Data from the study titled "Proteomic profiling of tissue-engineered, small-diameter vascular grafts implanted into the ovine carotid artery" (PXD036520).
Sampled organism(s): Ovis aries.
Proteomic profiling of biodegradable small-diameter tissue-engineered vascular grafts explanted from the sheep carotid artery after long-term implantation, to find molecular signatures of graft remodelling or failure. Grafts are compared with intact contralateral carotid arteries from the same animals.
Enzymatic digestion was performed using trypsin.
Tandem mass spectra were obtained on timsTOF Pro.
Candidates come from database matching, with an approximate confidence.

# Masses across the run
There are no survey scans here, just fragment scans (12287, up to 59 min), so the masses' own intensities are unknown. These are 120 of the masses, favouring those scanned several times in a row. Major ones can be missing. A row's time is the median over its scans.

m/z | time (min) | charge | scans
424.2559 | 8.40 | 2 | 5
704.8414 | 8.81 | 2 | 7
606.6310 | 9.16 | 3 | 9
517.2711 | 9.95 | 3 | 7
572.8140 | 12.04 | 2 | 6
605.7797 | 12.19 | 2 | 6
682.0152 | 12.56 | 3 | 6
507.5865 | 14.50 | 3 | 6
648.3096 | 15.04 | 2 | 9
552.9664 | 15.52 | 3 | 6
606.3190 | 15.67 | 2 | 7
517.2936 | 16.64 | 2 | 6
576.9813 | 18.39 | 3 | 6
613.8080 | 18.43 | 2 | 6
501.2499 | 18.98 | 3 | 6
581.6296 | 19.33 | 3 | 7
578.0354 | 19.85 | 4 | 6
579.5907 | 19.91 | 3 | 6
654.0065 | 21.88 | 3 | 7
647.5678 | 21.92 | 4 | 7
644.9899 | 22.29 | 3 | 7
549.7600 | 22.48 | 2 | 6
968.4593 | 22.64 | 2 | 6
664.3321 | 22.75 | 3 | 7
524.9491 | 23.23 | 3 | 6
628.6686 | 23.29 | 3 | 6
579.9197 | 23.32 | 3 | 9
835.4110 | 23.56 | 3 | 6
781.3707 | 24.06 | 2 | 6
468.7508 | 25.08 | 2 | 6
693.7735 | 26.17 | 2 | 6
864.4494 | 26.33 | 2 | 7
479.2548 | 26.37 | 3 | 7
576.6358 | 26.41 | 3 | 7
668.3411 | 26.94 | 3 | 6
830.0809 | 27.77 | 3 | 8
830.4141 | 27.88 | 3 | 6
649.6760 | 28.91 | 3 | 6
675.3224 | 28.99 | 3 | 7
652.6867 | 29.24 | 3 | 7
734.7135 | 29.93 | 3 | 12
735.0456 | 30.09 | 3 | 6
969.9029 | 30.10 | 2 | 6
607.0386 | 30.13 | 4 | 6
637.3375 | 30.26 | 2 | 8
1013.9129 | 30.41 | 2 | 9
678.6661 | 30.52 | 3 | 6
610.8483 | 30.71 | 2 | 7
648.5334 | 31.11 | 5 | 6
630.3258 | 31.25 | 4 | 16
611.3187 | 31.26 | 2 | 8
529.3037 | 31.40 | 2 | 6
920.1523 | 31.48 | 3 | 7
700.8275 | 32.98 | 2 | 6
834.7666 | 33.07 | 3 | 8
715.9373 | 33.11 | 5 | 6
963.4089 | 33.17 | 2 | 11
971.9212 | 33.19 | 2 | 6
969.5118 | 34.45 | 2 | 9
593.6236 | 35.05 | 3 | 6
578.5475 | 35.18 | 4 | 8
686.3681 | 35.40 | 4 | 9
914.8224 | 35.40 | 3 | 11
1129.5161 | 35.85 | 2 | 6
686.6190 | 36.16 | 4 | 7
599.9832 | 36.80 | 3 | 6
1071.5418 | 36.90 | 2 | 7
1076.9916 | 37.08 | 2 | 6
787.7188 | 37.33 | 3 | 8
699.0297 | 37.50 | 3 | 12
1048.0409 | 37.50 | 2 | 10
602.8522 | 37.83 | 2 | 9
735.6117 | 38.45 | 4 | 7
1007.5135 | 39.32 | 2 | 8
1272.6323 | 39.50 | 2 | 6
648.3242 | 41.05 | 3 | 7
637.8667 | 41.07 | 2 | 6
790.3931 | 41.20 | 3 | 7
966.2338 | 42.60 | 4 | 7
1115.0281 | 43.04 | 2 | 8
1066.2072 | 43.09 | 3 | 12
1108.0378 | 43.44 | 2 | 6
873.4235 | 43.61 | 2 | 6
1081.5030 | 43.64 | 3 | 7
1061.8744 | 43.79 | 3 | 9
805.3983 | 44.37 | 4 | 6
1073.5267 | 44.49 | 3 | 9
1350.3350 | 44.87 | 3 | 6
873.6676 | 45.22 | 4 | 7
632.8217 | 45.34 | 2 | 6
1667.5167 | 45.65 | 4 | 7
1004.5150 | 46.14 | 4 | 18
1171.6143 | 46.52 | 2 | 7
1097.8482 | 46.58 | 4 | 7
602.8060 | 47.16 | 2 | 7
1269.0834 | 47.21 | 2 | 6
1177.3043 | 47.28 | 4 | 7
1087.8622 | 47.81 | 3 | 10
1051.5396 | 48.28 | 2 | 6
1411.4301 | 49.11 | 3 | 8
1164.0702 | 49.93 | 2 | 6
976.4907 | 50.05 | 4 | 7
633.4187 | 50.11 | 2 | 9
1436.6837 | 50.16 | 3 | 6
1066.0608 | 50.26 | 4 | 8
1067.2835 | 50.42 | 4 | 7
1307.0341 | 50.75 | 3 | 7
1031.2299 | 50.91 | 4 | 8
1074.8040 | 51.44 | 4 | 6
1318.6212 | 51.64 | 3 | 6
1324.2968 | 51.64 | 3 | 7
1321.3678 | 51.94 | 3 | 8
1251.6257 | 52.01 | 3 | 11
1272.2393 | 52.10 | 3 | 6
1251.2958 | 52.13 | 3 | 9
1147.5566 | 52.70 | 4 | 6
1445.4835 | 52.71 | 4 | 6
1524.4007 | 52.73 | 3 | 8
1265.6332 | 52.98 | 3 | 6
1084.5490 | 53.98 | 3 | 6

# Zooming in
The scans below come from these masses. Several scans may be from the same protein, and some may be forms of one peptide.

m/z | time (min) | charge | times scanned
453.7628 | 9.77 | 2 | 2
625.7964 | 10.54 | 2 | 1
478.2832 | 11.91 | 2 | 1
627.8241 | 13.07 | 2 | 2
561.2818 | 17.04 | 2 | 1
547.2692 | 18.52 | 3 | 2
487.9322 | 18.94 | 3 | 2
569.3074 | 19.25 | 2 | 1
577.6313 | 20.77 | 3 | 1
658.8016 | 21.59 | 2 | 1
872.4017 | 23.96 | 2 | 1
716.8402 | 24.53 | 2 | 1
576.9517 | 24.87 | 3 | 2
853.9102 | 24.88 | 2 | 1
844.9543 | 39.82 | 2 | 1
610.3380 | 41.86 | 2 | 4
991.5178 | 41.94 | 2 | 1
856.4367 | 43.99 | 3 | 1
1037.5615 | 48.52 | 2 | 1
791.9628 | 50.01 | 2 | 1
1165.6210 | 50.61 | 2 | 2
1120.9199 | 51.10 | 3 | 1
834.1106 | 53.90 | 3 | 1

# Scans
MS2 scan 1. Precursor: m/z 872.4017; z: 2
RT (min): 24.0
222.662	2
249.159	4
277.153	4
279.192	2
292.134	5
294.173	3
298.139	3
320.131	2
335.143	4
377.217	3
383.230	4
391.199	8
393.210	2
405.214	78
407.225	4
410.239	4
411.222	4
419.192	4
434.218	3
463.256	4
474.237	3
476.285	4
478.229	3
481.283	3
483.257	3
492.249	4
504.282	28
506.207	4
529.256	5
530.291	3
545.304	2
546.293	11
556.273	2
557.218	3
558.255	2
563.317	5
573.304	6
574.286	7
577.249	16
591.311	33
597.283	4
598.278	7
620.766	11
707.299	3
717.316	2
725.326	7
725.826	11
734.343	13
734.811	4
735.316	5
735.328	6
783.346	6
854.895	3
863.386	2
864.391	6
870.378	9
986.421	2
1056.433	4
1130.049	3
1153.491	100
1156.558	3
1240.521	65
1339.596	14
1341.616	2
Labelled peaks:
y2 +C(+57.02)R 335.143
y3 +V 434.218
y4 +Y 597.283
y6 +GE 783.346
y7 +S 870.378
y9 +AD 1056.433
y10 +P 1153.491
y10^2 577.249
y11 +S 1240.521
y11^2 620.766
y12 +V 1339.596
y13^2 +Q 734.343
b2 +LY 277.153
b3 +Q 405.214
b4 +V 504.282
b5 +S 591.311
y13-18^2 725.326
y13-17^2 725.826
b5-18 573.304
b5-17 574.286
a2 249.159
a3 377.217
a4 476.285
a5 563.317
prec-18^2 863.386
int(YQV) 391.199
int(YQVS) 478.229
int(PADSGE) 557.218
Interpretation: LYQVSPADSGEYVC(+57.02)R
ID confidence: firm, 99%

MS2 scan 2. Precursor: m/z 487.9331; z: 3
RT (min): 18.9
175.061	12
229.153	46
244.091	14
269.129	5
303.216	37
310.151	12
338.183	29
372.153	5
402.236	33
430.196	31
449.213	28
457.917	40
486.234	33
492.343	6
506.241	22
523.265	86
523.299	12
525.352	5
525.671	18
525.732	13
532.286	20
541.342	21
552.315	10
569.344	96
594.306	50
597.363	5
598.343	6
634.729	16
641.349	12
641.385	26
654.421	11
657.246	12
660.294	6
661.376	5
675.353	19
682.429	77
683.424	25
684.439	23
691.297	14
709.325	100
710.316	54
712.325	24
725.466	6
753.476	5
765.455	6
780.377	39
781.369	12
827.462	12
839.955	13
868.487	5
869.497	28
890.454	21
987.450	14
Labelled peaks:
y2 +YR 338.183
y4 +GQ 523.265
y5 +A 594.306
y6 +D 709.325
y7 +A 780.377
b5 569.344
b6 +L 682.429
b7 +A 753.476
b8 +D 868.487
y3-17 449.213
y4-17 506.241
b5-17 552.315
int(DAGQ) 372.153
Interpretation: IARVELADAGQYR
ID confidence: firm, 99%

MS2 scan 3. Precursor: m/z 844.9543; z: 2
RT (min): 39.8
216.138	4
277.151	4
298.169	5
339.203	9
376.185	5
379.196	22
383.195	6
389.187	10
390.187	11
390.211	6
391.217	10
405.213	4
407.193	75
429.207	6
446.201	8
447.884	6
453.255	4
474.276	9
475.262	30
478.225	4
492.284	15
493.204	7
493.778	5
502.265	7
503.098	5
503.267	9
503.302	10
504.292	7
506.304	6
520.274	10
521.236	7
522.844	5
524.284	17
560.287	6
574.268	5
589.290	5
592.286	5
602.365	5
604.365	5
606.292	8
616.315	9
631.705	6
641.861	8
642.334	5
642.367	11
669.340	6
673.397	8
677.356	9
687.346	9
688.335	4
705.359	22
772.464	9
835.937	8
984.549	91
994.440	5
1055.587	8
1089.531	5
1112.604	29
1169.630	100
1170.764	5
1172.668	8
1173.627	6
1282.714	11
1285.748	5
Labelled peaks:
y4 390.211
y6 +VL 602.365
y7 +A 673.397
y8 +V 772.464
y10 +PD 984.549
y11 +A 1055.587
y12 +G 1112.604
y13 +G 1169.630
y14 +I 1282.714
y14^2 641.861
b4 407.193
b5 +I 520.274
b8 +GGA 705.359
b4-18 389.187
b5-18 502.265
b7-18 616.315
b8-18 687.346
a3 216.138
a4 379.196
a5 492.284
int(APDV) 383.195
y14^2 iso1 642.367
Interpretation: GSVYIGGAPDVAVLTGGR
ID confidence: firm, 99%

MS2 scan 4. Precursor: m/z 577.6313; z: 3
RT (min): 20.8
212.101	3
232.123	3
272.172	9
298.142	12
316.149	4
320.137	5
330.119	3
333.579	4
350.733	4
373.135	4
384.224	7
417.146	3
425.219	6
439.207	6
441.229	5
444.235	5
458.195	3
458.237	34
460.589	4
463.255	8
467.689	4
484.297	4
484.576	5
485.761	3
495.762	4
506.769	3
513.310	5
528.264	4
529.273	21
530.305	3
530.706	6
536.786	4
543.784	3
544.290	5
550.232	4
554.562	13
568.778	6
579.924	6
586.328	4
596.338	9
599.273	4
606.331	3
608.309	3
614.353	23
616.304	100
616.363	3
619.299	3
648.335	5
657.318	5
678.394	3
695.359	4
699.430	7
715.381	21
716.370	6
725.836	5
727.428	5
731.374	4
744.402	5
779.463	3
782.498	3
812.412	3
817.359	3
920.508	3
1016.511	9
Labelled peaks:
y2 +PR 272.172
y4 +GE 458.237
y5 +A 529.273
y6 +S 616.304
y7 +V 715.381
b5 513.310
b6 +T 614.353
b7 +L 727.428
b9 +EC(+57.02) 1016.511
y6-17 599.273
b6-18 596.338
b13-17^2 657.318
int(DVT-18) 298.142
int(DVT) 316.149
Interpretation: LGKDVTLEC(+57.02)VSAGEPR
ID confidence: firm, 99%

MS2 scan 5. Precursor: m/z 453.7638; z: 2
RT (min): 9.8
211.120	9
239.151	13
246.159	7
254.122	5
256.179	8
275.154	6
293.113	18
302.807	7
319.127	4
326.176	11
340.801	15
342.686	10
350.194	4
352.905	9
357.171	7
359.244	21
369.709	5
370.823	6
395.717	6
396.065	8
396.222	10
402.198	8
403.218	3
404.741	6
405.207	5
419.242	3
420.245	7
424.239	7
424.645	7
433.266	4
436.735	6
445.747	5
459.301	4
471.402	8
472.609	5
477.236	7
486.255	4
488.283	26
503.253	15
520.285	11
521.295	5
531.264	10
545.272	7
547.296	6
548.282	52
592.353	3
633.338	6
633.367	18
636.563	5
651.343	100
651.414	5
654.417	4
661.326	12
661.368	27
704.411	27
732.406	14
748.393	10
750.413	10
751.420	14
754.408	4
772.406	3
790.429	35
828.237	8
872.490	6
Labelled peaks:
y2 +AR 246.159
y3 +L 359.244
y4 +E 488.283
y5 +Y 651.343
y5^2 326.176
b2 +VR 256.179
b3 +Y 419.242
b4 +E 548.282
b5 +L 661.368
b6 +A 732.406
y5-18 633.338
y6-17 790.429
y6-17^2 395.717
b2-17 239.151
b4-17 531.264
a6 704.411
int(YE) 293.113
int(YELA) 477.236
Interpretation: VRYELAR
ID confidence: firm, 99%

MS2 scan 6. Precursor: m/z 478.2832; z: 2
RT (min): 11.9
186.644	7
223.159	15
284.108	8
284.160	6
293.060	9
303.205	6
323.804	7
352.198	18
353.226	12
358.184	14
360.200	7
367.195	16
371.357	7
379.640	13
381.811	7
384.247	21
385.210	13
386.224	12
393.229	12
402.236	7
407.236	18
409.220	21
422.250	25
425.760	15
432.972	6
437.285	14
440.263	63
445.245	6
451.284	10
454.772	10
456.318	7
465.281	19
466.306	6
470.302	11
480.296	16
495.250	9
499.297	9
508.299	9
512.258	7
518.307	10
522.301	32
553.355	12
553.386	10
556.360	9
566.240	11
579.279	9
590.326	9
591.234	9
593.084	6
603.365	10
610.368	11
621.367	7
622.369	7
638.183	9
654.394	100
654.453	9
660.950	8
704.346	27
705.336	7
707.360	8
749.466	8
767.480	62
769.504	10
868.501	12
Labelled peaks:
y3 +GVK 303.205
y4 +H 440.263
y5 +I 553.355
y6 +T 654.394
y7 +L 767.480
y7^2 384.247
y4-18 422.250
y7-18 749.466
y8-18^2 425.760
b3-18 284.160
b4-18 385.210
int(TIH) 352.198
int(TIHG) 409.220
int(LTIH) 465.281
Interpretation: STLTIHGVK
ID confidence: firm, 99%

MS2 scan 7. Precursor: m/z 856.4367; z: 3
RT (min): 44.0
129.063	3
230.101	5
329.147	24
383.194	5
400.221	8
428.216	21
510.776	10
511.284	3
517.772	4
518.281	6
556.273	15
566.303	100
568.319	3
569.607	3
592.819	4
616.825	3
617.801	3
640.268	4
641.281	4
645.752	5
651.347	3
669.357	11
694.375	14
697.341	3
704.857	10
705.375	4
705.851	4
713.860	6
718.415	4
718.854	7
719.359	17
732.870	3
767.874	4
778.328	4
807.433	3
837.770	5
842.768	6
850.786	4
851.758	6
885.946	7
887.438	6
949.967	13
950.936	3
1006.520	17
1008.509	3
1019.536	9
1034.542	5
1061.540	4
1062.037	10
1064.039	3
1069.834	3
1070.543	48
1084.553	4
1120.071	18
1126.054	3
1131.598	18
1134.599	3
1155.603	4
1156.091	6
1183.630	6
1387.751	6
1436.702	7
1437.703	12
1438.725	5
Labelled peaks:
y8 1034.542
y8^2 517.772
y9 +P 1131.598
y9^2 566.303
y10^2 +T 616.825
y12^2 +HG 713.860
y15^2 +C(+57.02)LA 885.946
y16^2 +Q 949.967
y17^2 +L 1006.520
y19^2 +VQ 1120.071
y20^2 +A 1155.603
b4 329.147
b5 +V 428.216
b6 +Q 556.273
b7 +L 669.357
b10 +QC(+57.02)L 1070.543
b14 1436.702
b14^2 718.854
y12-18^2 704.857
y18-18^2 1061.540
y18-17^2 1062.037
b7-18 651.347
a5 400.221
Interpretation: AGEAVQLQC(+57.02)LAHGTPPLTFQWSR
ID confidence: firm, 99%

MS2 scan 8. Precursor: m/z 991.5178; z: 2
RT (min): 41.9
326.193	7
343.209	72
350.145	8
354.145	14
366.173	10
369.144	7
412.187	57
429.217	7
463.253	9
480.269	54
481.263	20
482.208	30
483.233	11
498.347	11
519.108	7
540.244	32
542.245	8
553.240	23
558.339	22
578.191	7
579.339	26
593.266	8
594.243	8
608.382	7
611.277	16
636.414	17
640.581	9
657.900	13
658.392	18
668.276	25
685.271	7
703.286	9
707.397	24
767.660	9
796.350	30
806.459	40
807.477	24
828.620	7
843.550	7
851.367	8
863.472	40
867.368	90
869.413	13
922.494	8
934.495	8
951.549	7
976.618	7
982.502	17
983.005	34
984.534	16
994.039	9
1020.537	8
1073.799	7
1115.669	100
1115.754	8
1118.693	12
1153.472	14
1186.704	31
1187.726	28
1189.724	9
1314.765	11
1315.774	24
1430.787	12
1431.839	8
Labelled peaks:
y3 +PAR 343.209
y4 +H 480.269
y5 +V 579.339
y6 +Q 707.397
y7 +V 806.459
y10 +PLV 1115.669
y10^2 558.339
y11 +A 1186.704
y12 +Q 1314.765
y16^2 863.472
b3 +C(+39.99)LP 354.145
b4 +Q 482.208
b5 +A 553.240
b6 +D 668.276
b8 +QA 867.368
prec-18^2 982.502
prec-17^2 983.005
int(PQADQ) 540.244
int(PQADQA) 611.277
Interpretation: C(+39.99)LPQADQAPLVVQVHPAR
ID confidence: fair, 75%
Competing matches: other, speculative, 25%

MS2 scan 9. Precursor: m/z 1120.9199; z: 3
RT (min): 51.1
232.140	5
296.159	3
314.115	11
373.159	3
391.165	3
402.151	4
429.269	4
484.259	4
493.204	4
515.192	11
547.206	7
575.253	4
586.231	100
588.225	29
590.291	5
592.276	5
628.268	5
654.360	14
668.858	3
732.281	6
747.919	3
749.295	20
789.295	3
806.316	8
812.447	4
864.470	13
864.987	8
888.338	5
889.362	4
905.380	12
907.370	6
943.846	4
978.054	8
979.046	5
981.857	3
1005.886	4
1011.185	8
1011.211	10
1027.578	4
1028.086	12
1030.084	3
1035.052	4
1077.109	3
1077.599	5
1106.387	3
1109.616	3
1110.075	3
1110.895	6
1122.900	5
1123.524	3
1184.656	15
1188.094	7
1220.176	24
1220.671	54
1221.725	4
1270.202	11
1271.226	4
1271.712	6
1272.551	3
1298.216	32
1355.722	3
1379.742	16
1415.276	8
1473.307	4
Labelled peaks:
y6 654.360
y17^2 864.470
y19^2 +NL 978.054
y20^2 +V 1027.578
y21^2 +V 1077.109
y23^2 +QS 1184.656
y24^2 +A 1220.176
y26^2 +GV 1298.216
y27^2 +Y 1379.742
y28^2 +A 1415.276
y16-17^2 812.447
b5-17 515.192
b6-17 586.231
b7-17 749.295
b8-17 806.316
b9-17 905.380
int(PPT) 296.159
y24^2 iso1 1220.671
Interpretation: C(+57.02)VASNAYGVAQSVVNLSVHGPPTVSVLPEGPVR
ID confidence: good, 90%

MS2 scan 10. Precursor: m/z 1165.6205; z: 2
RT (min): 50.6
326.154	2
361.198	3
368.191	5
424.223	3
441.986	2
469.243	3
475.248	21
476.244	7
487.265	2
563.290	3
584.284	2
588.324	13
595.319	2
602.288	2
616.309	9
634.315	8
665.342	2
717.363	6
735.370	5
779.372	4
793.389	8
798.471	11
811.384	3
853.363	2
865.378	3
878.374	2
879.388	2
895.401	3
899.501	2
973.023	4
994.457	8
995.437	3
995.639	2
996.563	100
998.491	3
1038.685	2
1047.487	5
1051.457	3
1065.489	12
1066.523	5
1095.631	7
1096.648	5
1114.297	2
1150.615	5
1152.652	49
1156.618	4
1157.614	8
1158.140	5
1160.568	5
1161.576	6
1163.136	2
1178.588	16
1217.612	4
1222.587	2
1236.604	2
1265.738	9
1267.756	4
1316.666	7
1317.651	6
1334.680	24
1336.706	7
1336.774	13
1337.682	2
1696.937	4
Labelled peaks:
y2 +WR 361.198
y3 +N 475.248
y4 +I 588.324
y6 +PI 798.471
y7 +T 899.501
y8 +P 996.563
y9 +V 1095.631
y10 +G 1152.652
y11 +I 1265.738
y12 +A 1336.774
y15 +TC(+57.02)V 1696.937
y17^2 +TF 973.023
b6 634.315
b7 +T 735.370
b8 +C(+57.02) 895.401
b9 +V 994.457
b10 +A 1065.489
b11 +I 1178.588
b13 +GV 1334.680
b4-18 368.191
b5-18 469.243
b6-18 616.309
b7-18 717.363
b8-17 878.374
b10-18 1047.487
b11-18 1160.568
b11-17 1161.576
b12-18 1217.612
b13-18 1316.666
b13-17 1317.651
prec-18^2 1156.618
Interpretation: GQTVTFTC(+57.02)VAIGVPTPIINWR
ID confidence: firm, 99%

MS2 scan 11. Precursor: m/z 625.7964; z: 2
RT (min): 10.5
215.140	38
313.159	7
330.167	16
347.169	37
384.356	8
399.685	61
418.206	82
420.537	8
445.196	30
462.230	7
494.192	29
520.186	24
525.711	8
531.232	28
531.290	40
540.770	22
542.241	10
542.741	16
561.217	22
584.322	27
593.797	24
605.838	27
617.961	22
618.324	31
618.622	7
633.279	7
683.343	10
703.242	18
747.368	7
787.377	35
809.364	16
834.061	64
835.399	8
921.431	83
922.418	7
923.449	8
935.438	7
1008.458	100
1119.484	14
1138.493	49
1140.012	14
Labelled peaks:
y3 +N(+0.98)GR 347.169
y4 +A 418.206
y5 +L 531.290
y6 +S 618.324
y7 +E 747.368
y9 +SS 921.431
y10 +S 1008.458
b3 +IES 330.167
b6 +SSE 633.279
a2 215.140
Interpretation: IESSSESLAN(+0.98)GR
ID confidence: good, 90%

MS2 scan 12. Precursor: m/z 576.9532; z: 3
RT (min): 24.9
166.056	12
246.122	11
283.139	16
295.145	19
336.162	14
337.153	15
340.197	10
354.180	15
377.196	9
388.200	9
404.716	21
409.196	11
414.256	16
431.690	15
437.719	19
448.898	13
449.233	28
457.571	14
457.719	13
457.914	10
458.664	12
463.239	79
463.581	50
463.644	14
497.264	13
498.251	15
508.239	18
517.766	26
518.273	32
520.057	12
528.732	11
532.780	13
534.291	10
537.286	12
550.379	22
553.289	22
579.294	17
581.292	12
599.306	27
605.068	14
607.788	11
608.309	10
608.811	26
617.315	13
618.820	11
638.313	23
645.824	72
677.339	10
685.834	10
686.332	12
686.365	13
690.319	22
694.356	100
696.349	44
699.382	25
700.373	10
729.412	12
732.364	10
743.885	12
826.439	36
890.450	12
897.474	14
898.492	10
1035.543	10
Labelled peaks: no ion series assigned
Interpretation: unidentified

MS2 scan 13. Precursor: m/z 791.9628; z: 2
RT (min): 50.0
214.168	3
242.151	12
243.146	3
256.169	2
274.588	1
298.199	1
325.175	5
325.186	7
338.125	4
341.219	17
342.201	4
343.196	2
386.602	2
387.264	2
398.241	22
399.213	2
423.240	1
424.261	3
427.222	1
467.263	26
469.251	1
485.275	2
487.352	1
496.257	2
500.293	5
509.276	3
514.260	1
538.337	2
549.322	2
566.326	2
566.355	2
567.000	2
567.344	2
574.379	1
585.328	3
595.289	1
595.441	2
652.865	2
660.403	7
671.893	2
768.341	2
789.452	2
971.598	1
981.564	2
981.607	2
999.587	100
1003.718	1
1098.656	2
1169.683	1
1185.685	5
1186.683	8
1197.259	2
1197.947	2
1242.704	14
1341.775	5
Labelled peaks:
y3 +LVR 387.264
y6 +SSV 660.403
y7 +E 789.452
y9 +PL 999.587
y9^2 500.293
y10 +V 1098.656
y11 +S 1185.685
y12 +G 1242.704
y13 +V 1341.775
b2 +(+43.01)-VV 242.151
b3 +V 341.219
b4 +G 398.241
b5 +S 485.275
y9-18 981.564
b5-18 467.263
b6-18 566.326
int(VVGS) 343.196
int(PLES) 427.222
Interpretation: (+43.01)-VVVGSVPLESSVLVR
ID confidence: good, 90%

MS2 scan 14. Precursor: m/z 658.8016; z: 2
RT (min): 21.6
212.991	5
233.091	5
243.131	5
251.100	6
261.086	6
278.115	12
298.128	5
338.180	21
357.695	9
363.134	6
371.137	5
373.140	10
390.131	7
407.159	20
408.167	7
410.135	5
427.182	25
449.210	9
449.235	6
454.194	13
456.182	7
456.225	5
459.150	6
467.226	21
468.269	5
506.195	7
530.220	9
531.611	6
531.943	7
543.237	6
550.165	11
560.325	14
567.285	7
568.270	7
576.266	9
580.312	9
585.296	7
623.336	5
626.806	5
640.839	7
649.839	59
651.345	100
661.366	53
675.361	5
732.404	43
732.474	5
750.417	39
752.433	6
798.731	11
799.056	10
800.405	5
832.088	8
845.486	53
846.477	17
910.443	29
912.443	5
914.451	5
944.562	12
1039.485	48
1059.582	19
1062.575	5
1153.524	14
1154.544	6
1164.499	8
Labelled peaks:
y2 +YR 338.180
y3 +E 467.226
y4 +L 580.312
y5 +A 651.345
y6 +V 750.417
y7 +C(+57.02) 910.443
y8 +E 1039.485
y9 +N 1153.524
b2 +YN 278.115
b3 +E 407.159
y3-18 449.210
y6-18 732.404
y9-18^2 568.270
b2-17 261.086
b3-17 390.131
b4-17 550.165
Interpretation: YNEC(+57.02)VALEYR
ID confidence: firm, 99%

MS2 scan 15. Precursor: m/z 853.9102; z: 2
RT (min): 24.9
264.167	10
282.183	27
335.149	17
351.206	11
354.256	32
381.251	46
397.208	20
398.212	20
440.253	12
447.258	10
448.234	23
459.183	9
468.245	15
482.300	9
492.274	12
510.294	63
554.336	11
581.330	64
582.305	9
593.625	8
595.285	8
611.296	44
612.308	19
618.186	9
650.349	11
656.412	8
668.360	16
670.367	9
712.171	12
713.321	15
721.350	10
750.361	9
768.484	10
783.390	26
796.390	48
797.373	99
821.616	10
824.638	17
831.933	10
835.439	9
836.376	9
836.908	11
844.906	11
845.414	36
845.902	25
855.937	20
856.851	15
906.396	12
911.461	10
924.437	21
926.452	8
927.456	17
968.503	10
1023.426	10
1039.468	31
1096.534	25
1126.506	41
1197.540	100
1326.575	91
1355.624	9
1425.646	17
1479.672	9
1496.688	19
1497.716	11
Labelled peaks:
y2 +C(+57.02)R 335.149
y3 +L 448.234
y4 +Y 611.296
y6 +GQ 796.390
y7 +Q 924.437
y8 +D 1039.468
y9 +S 1126.506
y10 +A 1197.540
y11 +E 1326.575
y12 +V 1425.646
y12^2 713.321
y13 +A 1496.688
y14^2 +P 797.373
b3 +LPA 282.183
b4 +V 381.251
b5 +E 510.294
b6 +A 581.330
b7 +S 668.360
b8 +D 783.390
b9 +Q 911.461
b11 +GQ 1096.534
y13-17 1479.672
b3-18 264.167
b5-18 492.274
b7-18 650.349
a5 482.300
prec-18^2 844.906
prec-17^2 845.414
int(PAVE) 397.208
int(PAVEA) 468.245
Interpretation: LPAVEASDQGQYLC(+57.02)R
ID confidence: firm, 99%

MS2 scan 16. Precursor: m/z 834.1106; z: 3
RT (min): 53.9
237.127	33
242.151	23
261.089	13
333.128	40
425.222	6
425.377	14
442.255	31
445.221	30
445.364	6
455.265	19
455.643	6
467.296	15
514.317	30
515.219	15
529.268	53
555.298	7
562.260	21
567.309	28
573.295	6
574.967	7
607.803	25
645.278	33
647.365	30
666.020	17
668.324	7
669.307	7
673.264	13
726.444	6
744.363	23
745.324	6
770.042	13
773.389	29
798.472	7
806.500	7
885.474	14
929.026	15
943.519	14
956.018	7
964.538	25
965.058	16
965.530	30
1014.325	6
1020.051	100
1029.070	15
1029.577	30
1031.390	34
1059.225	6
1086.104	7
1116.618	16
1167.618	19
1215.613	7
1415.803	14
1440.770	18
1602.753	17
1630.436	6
Labelled peaks:
y4 562.260
y9 1116.618
y16^2 929.026
y17^2 +A 964.538
y6-18 744.363
y17-17^2 956.018
y18-17^2 1020.051
Interpretation: AEMLQALQSLEAVLIQTVYDHK
ID confidence: tentative, 60%
Competing matches: other, tentative, 40%

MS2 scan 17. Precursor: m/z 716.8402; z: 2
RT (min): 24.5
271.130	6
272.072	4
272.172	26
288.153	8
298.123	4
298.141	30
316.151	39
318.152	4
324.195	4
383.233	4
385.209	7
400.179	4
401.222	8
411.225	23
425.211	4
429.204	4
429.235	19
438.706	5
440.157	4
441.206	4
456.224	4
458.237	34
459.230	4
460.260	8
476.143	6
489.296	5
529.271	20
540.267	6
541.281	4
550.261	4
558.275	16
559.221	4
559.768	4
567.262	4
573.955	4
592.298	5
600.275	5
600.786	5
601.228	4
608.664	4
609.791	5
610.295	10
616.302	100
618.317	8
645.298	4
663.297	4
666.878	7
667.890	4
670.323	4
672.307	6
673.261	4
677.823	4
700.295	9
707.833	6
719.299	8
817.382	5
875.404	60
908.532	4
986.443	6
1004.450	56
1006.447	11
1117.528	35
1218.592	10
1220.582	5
Against scan 4, this peptide measures about 298.21 Da lighter. Recurring here: scan 4's y2, y4, y5 and y6. Moved by the same mass: that scan's b6 to 316.151 (b3 here).
Labelled peaks:
y2 +PR 272.172
y3 +E 401.222
y4 +G 458.237
y5 +A 529.271
y6 +S 616.302
y8 +C(+57.02)V 875.404
y9 +E 1004.450
y10 +L 1117.528
y11 +T 1218.592
y11^2 609.791
b3 +DVT 316.151
b4 +L 429.235
b5 +E 558.275
b7 +C(+57.02)V 817.382
y4-17 441.206
y8-18^2 429.204
y9-18 986.443
y10-18^2 550.261
y11-18^2 600.786
b3-18 298.141
b4-18 411.225
b5-18 540.267
b6-18 700.295
a3 288.153
prec-18^2 707.833
Interpretation: DVTLEC(+57.02)VSAGEPR
ID confidence: firm, 99%

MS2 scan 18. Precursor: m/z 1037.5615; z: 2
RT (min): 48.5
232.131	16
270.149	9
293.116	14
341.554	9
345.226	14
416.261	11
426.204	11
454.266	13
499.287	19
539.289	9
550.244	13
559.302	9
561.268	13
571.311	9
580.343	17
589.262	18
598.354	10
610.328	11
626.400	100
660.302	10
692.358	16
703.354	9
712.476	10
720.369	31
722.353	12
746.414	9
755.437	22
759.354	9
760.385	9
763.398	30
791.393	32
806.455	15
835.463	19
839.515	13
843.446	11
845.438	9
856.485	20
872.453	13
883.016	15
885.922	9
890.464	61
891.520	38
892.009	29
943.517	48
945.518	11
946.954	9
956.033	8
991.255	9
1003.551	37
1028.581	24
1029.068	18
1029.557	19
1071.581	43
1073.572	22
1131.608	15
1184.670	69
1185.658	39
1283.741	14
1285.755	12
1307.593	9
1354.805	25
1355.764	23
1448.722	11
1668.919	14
Labelled peaks:
y3 +LGR 345.226
y4 +A 416.261
y6 +PL 626.400
y7 +E 755.437
y8 +T 856.485
y9 +S 943.517
y10 +Q 1071.581
y11 +L 1184.670
y12 +V 1283.741
y16^2 806.455
y17 +G 1668.919
y18^2 +L 891.520
y19^2 +E 956.033
b2 +YE 293.116
b5 +LGS 550.244
b7 +GL 720.369
b8 +A 791.393
b9 +V 890.464
b10 +L 1003.551
b11 +Q 1131.608
b14 +STE 1448.722
b6-18 589.262
b9-18 872.453
a7 692.358
a8 763.398
prec-17^2 1029.068
Interpretation: YELGSGLAVLQSTEPLALGR
ID confidence: firm, 99%

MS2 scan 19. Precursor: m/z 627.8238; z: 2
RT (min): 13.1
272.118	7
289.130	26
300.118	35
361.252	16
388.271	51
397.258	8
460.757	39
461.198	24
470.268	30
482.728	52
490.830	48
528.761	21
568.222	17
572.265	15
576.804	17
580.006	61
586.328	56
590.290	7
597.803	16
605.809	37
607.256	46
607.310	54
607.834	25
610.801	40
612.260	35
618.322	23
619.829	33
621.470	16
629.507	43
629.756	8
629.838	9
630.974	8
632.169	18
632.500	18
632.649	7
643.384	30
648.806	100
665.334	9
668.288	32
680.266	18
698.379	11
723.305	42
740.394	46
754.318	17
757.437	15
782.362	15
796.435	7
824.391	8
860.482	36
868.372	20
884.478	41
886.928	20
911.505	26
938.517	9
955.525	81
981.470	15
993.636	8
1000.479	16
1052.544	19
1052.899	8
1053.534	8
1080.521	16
Labelled peaks:
y5 643.384
y6 +N 757.437
y8 +PT 955.525
b2 +C(+39.99)R 300.118
b5 +PTN 612.260
b7 +QQ 868.372
b8 +I 981.470
b9 +V 1080.521
y6-17 740.394
y8-17 938.517
b8-17^2 482.728
a2 272.118
Interpretation: C(+39.99)RPTNQQIVR
ID confidence: fair, 75%
Competing matches: other, speculative, 25%

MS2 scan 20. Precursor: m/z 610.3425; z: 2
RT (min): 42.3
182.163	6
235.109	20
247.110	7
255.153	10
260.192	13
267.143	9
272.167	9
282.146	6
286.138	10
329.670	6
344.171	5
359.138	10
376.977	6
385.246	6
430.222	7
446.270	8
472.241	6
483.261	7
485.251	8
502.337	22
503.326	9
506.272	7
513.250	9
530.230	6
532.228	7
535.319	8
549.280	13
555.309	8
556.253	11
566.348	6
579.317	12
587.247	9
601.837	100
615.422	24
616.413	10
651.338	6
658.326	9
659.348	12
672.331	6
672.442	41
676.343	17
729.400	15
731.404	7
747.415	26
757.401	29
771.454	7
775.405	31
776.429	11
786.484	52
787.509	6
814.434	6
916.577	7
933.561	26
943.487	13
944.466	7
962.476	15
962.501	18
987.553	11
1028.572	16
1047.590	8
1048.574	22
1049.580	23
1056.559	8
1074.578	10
Labelled peaks:
y4 502.337
y5 +I 615.422
y6 +G 672.442
y7 +N 786.484
y8 +F 933.561
y9 +D 1048.574
b3 +AVD 286.138
b5-17 530.230
b6-17 587.247
int(GILT) 385.246
y9 iso1 1049.580
Interpretation: AVDFNGILTIR isolated at M+1
ID confidence: good, 90%

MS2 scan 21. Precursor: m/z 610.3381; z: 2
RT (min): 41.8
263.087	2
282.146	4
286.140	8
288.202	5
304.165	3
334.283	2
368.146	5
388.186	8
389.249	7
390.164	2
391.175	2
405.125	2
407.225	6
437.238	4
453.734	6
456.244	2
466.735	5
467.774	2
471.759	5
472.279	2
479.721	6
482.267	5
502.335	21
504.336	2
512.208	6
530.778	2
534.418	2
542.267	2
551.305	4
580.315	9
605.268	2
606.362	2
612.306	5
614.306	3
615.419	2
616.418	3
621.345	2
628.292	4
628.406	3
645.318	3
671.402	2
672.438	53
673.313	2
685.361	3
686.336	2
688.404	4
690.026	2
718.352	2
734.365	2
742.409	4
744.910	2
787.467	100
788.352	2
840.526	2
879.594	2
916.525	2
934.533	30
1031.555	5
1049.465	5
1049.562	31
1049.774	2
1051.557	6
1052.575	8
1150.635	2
Labelled peaks:
y2 +IR 288.202
y3 +T 389.249
y4 +L 502.335
y5 +I 615.419
y6 +G 672.438
y7 +N(+0.98) 787.467
y8 +F 934.533
y8^2 467.774
y9 +D 1049.562
b3 +AVD 286.140
y8-18 916.525
y9-18 1031.555
Interpretation: AVDFN(+0.98)GILTIR
ID confidence: firm, 99%

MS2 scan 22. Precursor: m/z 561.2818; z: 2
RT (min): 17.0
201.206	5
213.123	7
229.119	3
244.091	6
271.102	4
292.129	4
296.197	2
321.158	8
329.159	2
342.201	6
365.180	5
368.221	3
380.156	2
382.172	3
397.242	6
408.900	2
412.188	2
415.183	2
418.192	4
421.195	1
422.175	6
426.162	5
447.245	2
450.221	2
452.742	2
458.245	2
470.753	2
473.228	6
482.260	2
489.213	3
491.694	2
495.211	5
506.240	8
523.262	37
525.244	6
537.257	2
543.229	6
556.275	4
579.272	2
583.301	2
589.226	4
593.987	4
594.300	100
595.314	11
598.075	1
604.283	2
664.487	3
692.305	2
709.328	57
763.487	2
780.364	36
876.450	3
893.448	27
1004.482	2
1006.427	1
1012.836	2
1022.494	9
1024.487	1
Compared with scan 2, the neutral mass is about 340.23 Da lighter. The peaks in common include that scan's y4, y5, y6 and y7. Moved by the same mass: scan 2's b5 to 229.119 (b2 here), b6 to 342.201 (b3 here).
Labelled peaks:
y4 523.262
y5 +A 594.300
y6 +D 709.328
y7 +A 780.364
y8 +L 893.448
y9 +E 1022.494
b2 +VE 229.119
b3 +L 342.201
y2-17 321.158
y4-17 506.240
y6-17 692.305
y7-17^2 382.172
y9-18 1004.482
int(DAG) 244.091
int(QY) 292.129
Interpretation: VELADAGQYR
ID confidence: firm, 99%

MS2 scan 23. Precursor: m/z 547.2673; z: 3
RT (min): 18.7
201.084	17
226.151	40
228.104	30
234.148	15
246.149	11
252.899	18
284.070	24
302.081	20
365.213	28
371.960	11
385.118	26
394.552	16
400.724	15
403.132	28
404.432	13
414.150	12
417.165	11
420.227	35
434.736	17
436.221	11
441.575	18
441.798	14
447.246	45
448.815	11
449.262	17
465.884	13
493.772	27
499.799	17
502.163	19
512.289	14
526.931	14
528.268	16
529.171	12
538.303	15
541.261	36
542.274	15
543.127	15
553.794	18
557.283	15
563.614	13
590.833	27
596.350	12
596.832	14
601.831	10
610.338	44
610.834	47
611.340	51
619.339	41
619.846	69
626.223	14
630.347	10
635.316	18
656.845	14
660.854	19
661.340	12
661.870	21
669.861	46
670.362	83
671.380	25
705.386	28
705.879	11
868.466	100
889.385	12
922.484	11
Labelled peaks:
y2 +SK 234.148
y3 +W 420.227
y4 +H 557.283
y5 +I 670.362
y7 +PT 868.466
y7^2 434.736
y10^2 +SPK 590.833
y11^2 +G 619.339
y12^2 +T 669.861
y13^2 +A 705.386
b3 +C(+39.99)SA 302.081
b4 +T 403.132
y9-18^2 538.303
y11-18^2 610.338
y11-17^2 610.834
y12-18^2 660.854
y12-17^2 661.340
b3-18 284.070
b4-18 385.118
b6-18 529.171
b7-18 626.223
prec-18^3 541.261
y11-17^2 iso1 611.340
Interpretation: C(+39.99)SATGSPKPTIHWSK
ID confidence: fair, 75%
Competing matches: other, speculative, 25%

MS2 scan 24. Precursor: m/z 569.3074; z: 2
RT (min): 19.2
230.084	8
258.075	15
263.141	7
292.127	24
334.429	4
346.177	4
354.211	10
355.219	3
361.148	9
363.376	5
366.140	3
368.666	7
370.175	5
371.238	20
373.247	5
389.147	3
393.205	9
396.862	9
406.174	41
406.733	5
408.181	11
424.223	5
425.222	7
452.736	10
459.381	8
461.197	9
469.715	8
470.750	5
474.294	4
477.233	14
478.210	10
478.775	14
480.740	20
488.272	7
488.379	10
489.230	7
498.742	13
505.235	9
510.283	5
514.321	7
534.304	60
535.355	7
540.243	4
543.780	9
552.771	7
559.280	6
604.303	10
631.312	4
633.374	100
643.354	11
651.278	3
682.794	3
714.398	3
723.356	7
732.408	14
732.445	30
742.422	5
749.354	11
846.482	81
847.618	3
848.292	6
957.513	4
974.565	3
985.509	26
Labelled peaks:
y3 +PVR 371.238
y4 +Y 534.304
y5 +V 633.374
y6 +V 732.445
y7 +N 846.482
b2 +YQ 292.127
b3 +N 406.174
b4 +V 505.235
b5 +V 604.303
y3-17 354.211
y8-17 957.513
b3-17 389.147
b6-18 749.354
int(VY) 263.141
Interpretation: YQNVVYPVR
ID confidence: firm, 99%

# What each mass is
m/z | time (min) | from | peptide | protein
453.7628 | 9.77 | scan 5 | VRYELAR | HSPG2
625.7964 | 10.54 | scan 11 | IESSSESLAN(+0.98)GR | HSPG2
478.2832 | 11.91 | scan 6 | STLTIHGVK | HSPG2
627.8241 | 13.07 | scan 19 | C(+39.99)RPTNQQIVR (uncertain) | HSPG2, if the peptide is right
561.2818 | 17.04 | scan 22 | VELADAGQYR | HSPG2
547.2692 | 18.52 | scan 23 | C(+39.99)SATGSPKPTIHWSK (uncertain) | HSPG2, if the peptide is right
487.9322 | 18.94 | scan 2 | IARVELADAGQYR | HSPG2
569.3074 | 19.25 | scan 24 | YQNVVYPVR | HSPG2
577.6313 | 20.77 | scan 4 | LGKDVTLEC(+57.02)VSAGEPR | HSPG2
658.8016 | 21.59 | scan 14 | YNEC(+57.02)VALEYR | HSPG2
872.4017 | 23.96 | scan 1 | LYQVSPADSGEYVC(+57.02)R | HSPG2
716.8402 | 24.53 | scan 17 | DVTLEC(+57.02)VSAGEPR | HSPG2
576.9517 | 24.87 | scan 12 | unknown | -
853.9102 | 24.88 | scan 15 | LPAVEASDQGQYLC(+57.02)R | HSPG2
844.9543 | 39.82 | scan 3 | GSVYIGGAPDVAVLTGGR | HSPG2
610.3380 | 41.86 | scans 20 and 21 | AVDFN(+0.98)GILTIR | HSPG2
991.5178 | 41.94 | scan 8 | C(+39.99)LPQADQAPLVVQVHPAR (uncertain) | HSPG2, if the peptide is right
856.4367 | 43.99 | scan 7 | AGEAVQLQC(+57.02)LAHGTPPLTFQWSR | HSPG2
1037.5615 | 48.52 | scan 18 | YELGSGLAVLQSTEPLALGR | HSPG2
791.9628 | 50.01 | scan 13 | (+43.01)-VVVGSVPLESSVLVR | HSPG2
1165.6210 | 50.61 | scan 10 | GQTVTFTC(+57.02)VAIGVPTPIINWR | HSPG2
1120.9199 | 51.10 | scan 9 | C(+57.02)VASNAYGVAQSVVNLSVHGPPTVSVLPEGPVR | HSPG2
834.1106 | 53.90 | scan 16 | AEMLQALQSLEAVLIQTVYDHK (uncertain) | HSPG2, if the peptide is right

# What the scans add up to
- Scans 1, 2, 3, 4, 5, 6, 7, 9, 10, 11, 13, 14, 15, 17, 18, 20, 21, 22 and 24: 18 peptides of Heparan sulfate proteoglycan 2 (HSPG2, A0AC11E6S3). These scans cover residues 210-219, 422-442, 463-471, 619-625, 1820-1830, 1922-1936, 2405-2434, 2540-2560, 3102-3134, 3137-3152, 3322-3344, 3552-3564, 4003-4022 and 4340-4357 of its 4401 residues. Scans 8, 16, 19 and 23 may belong here too.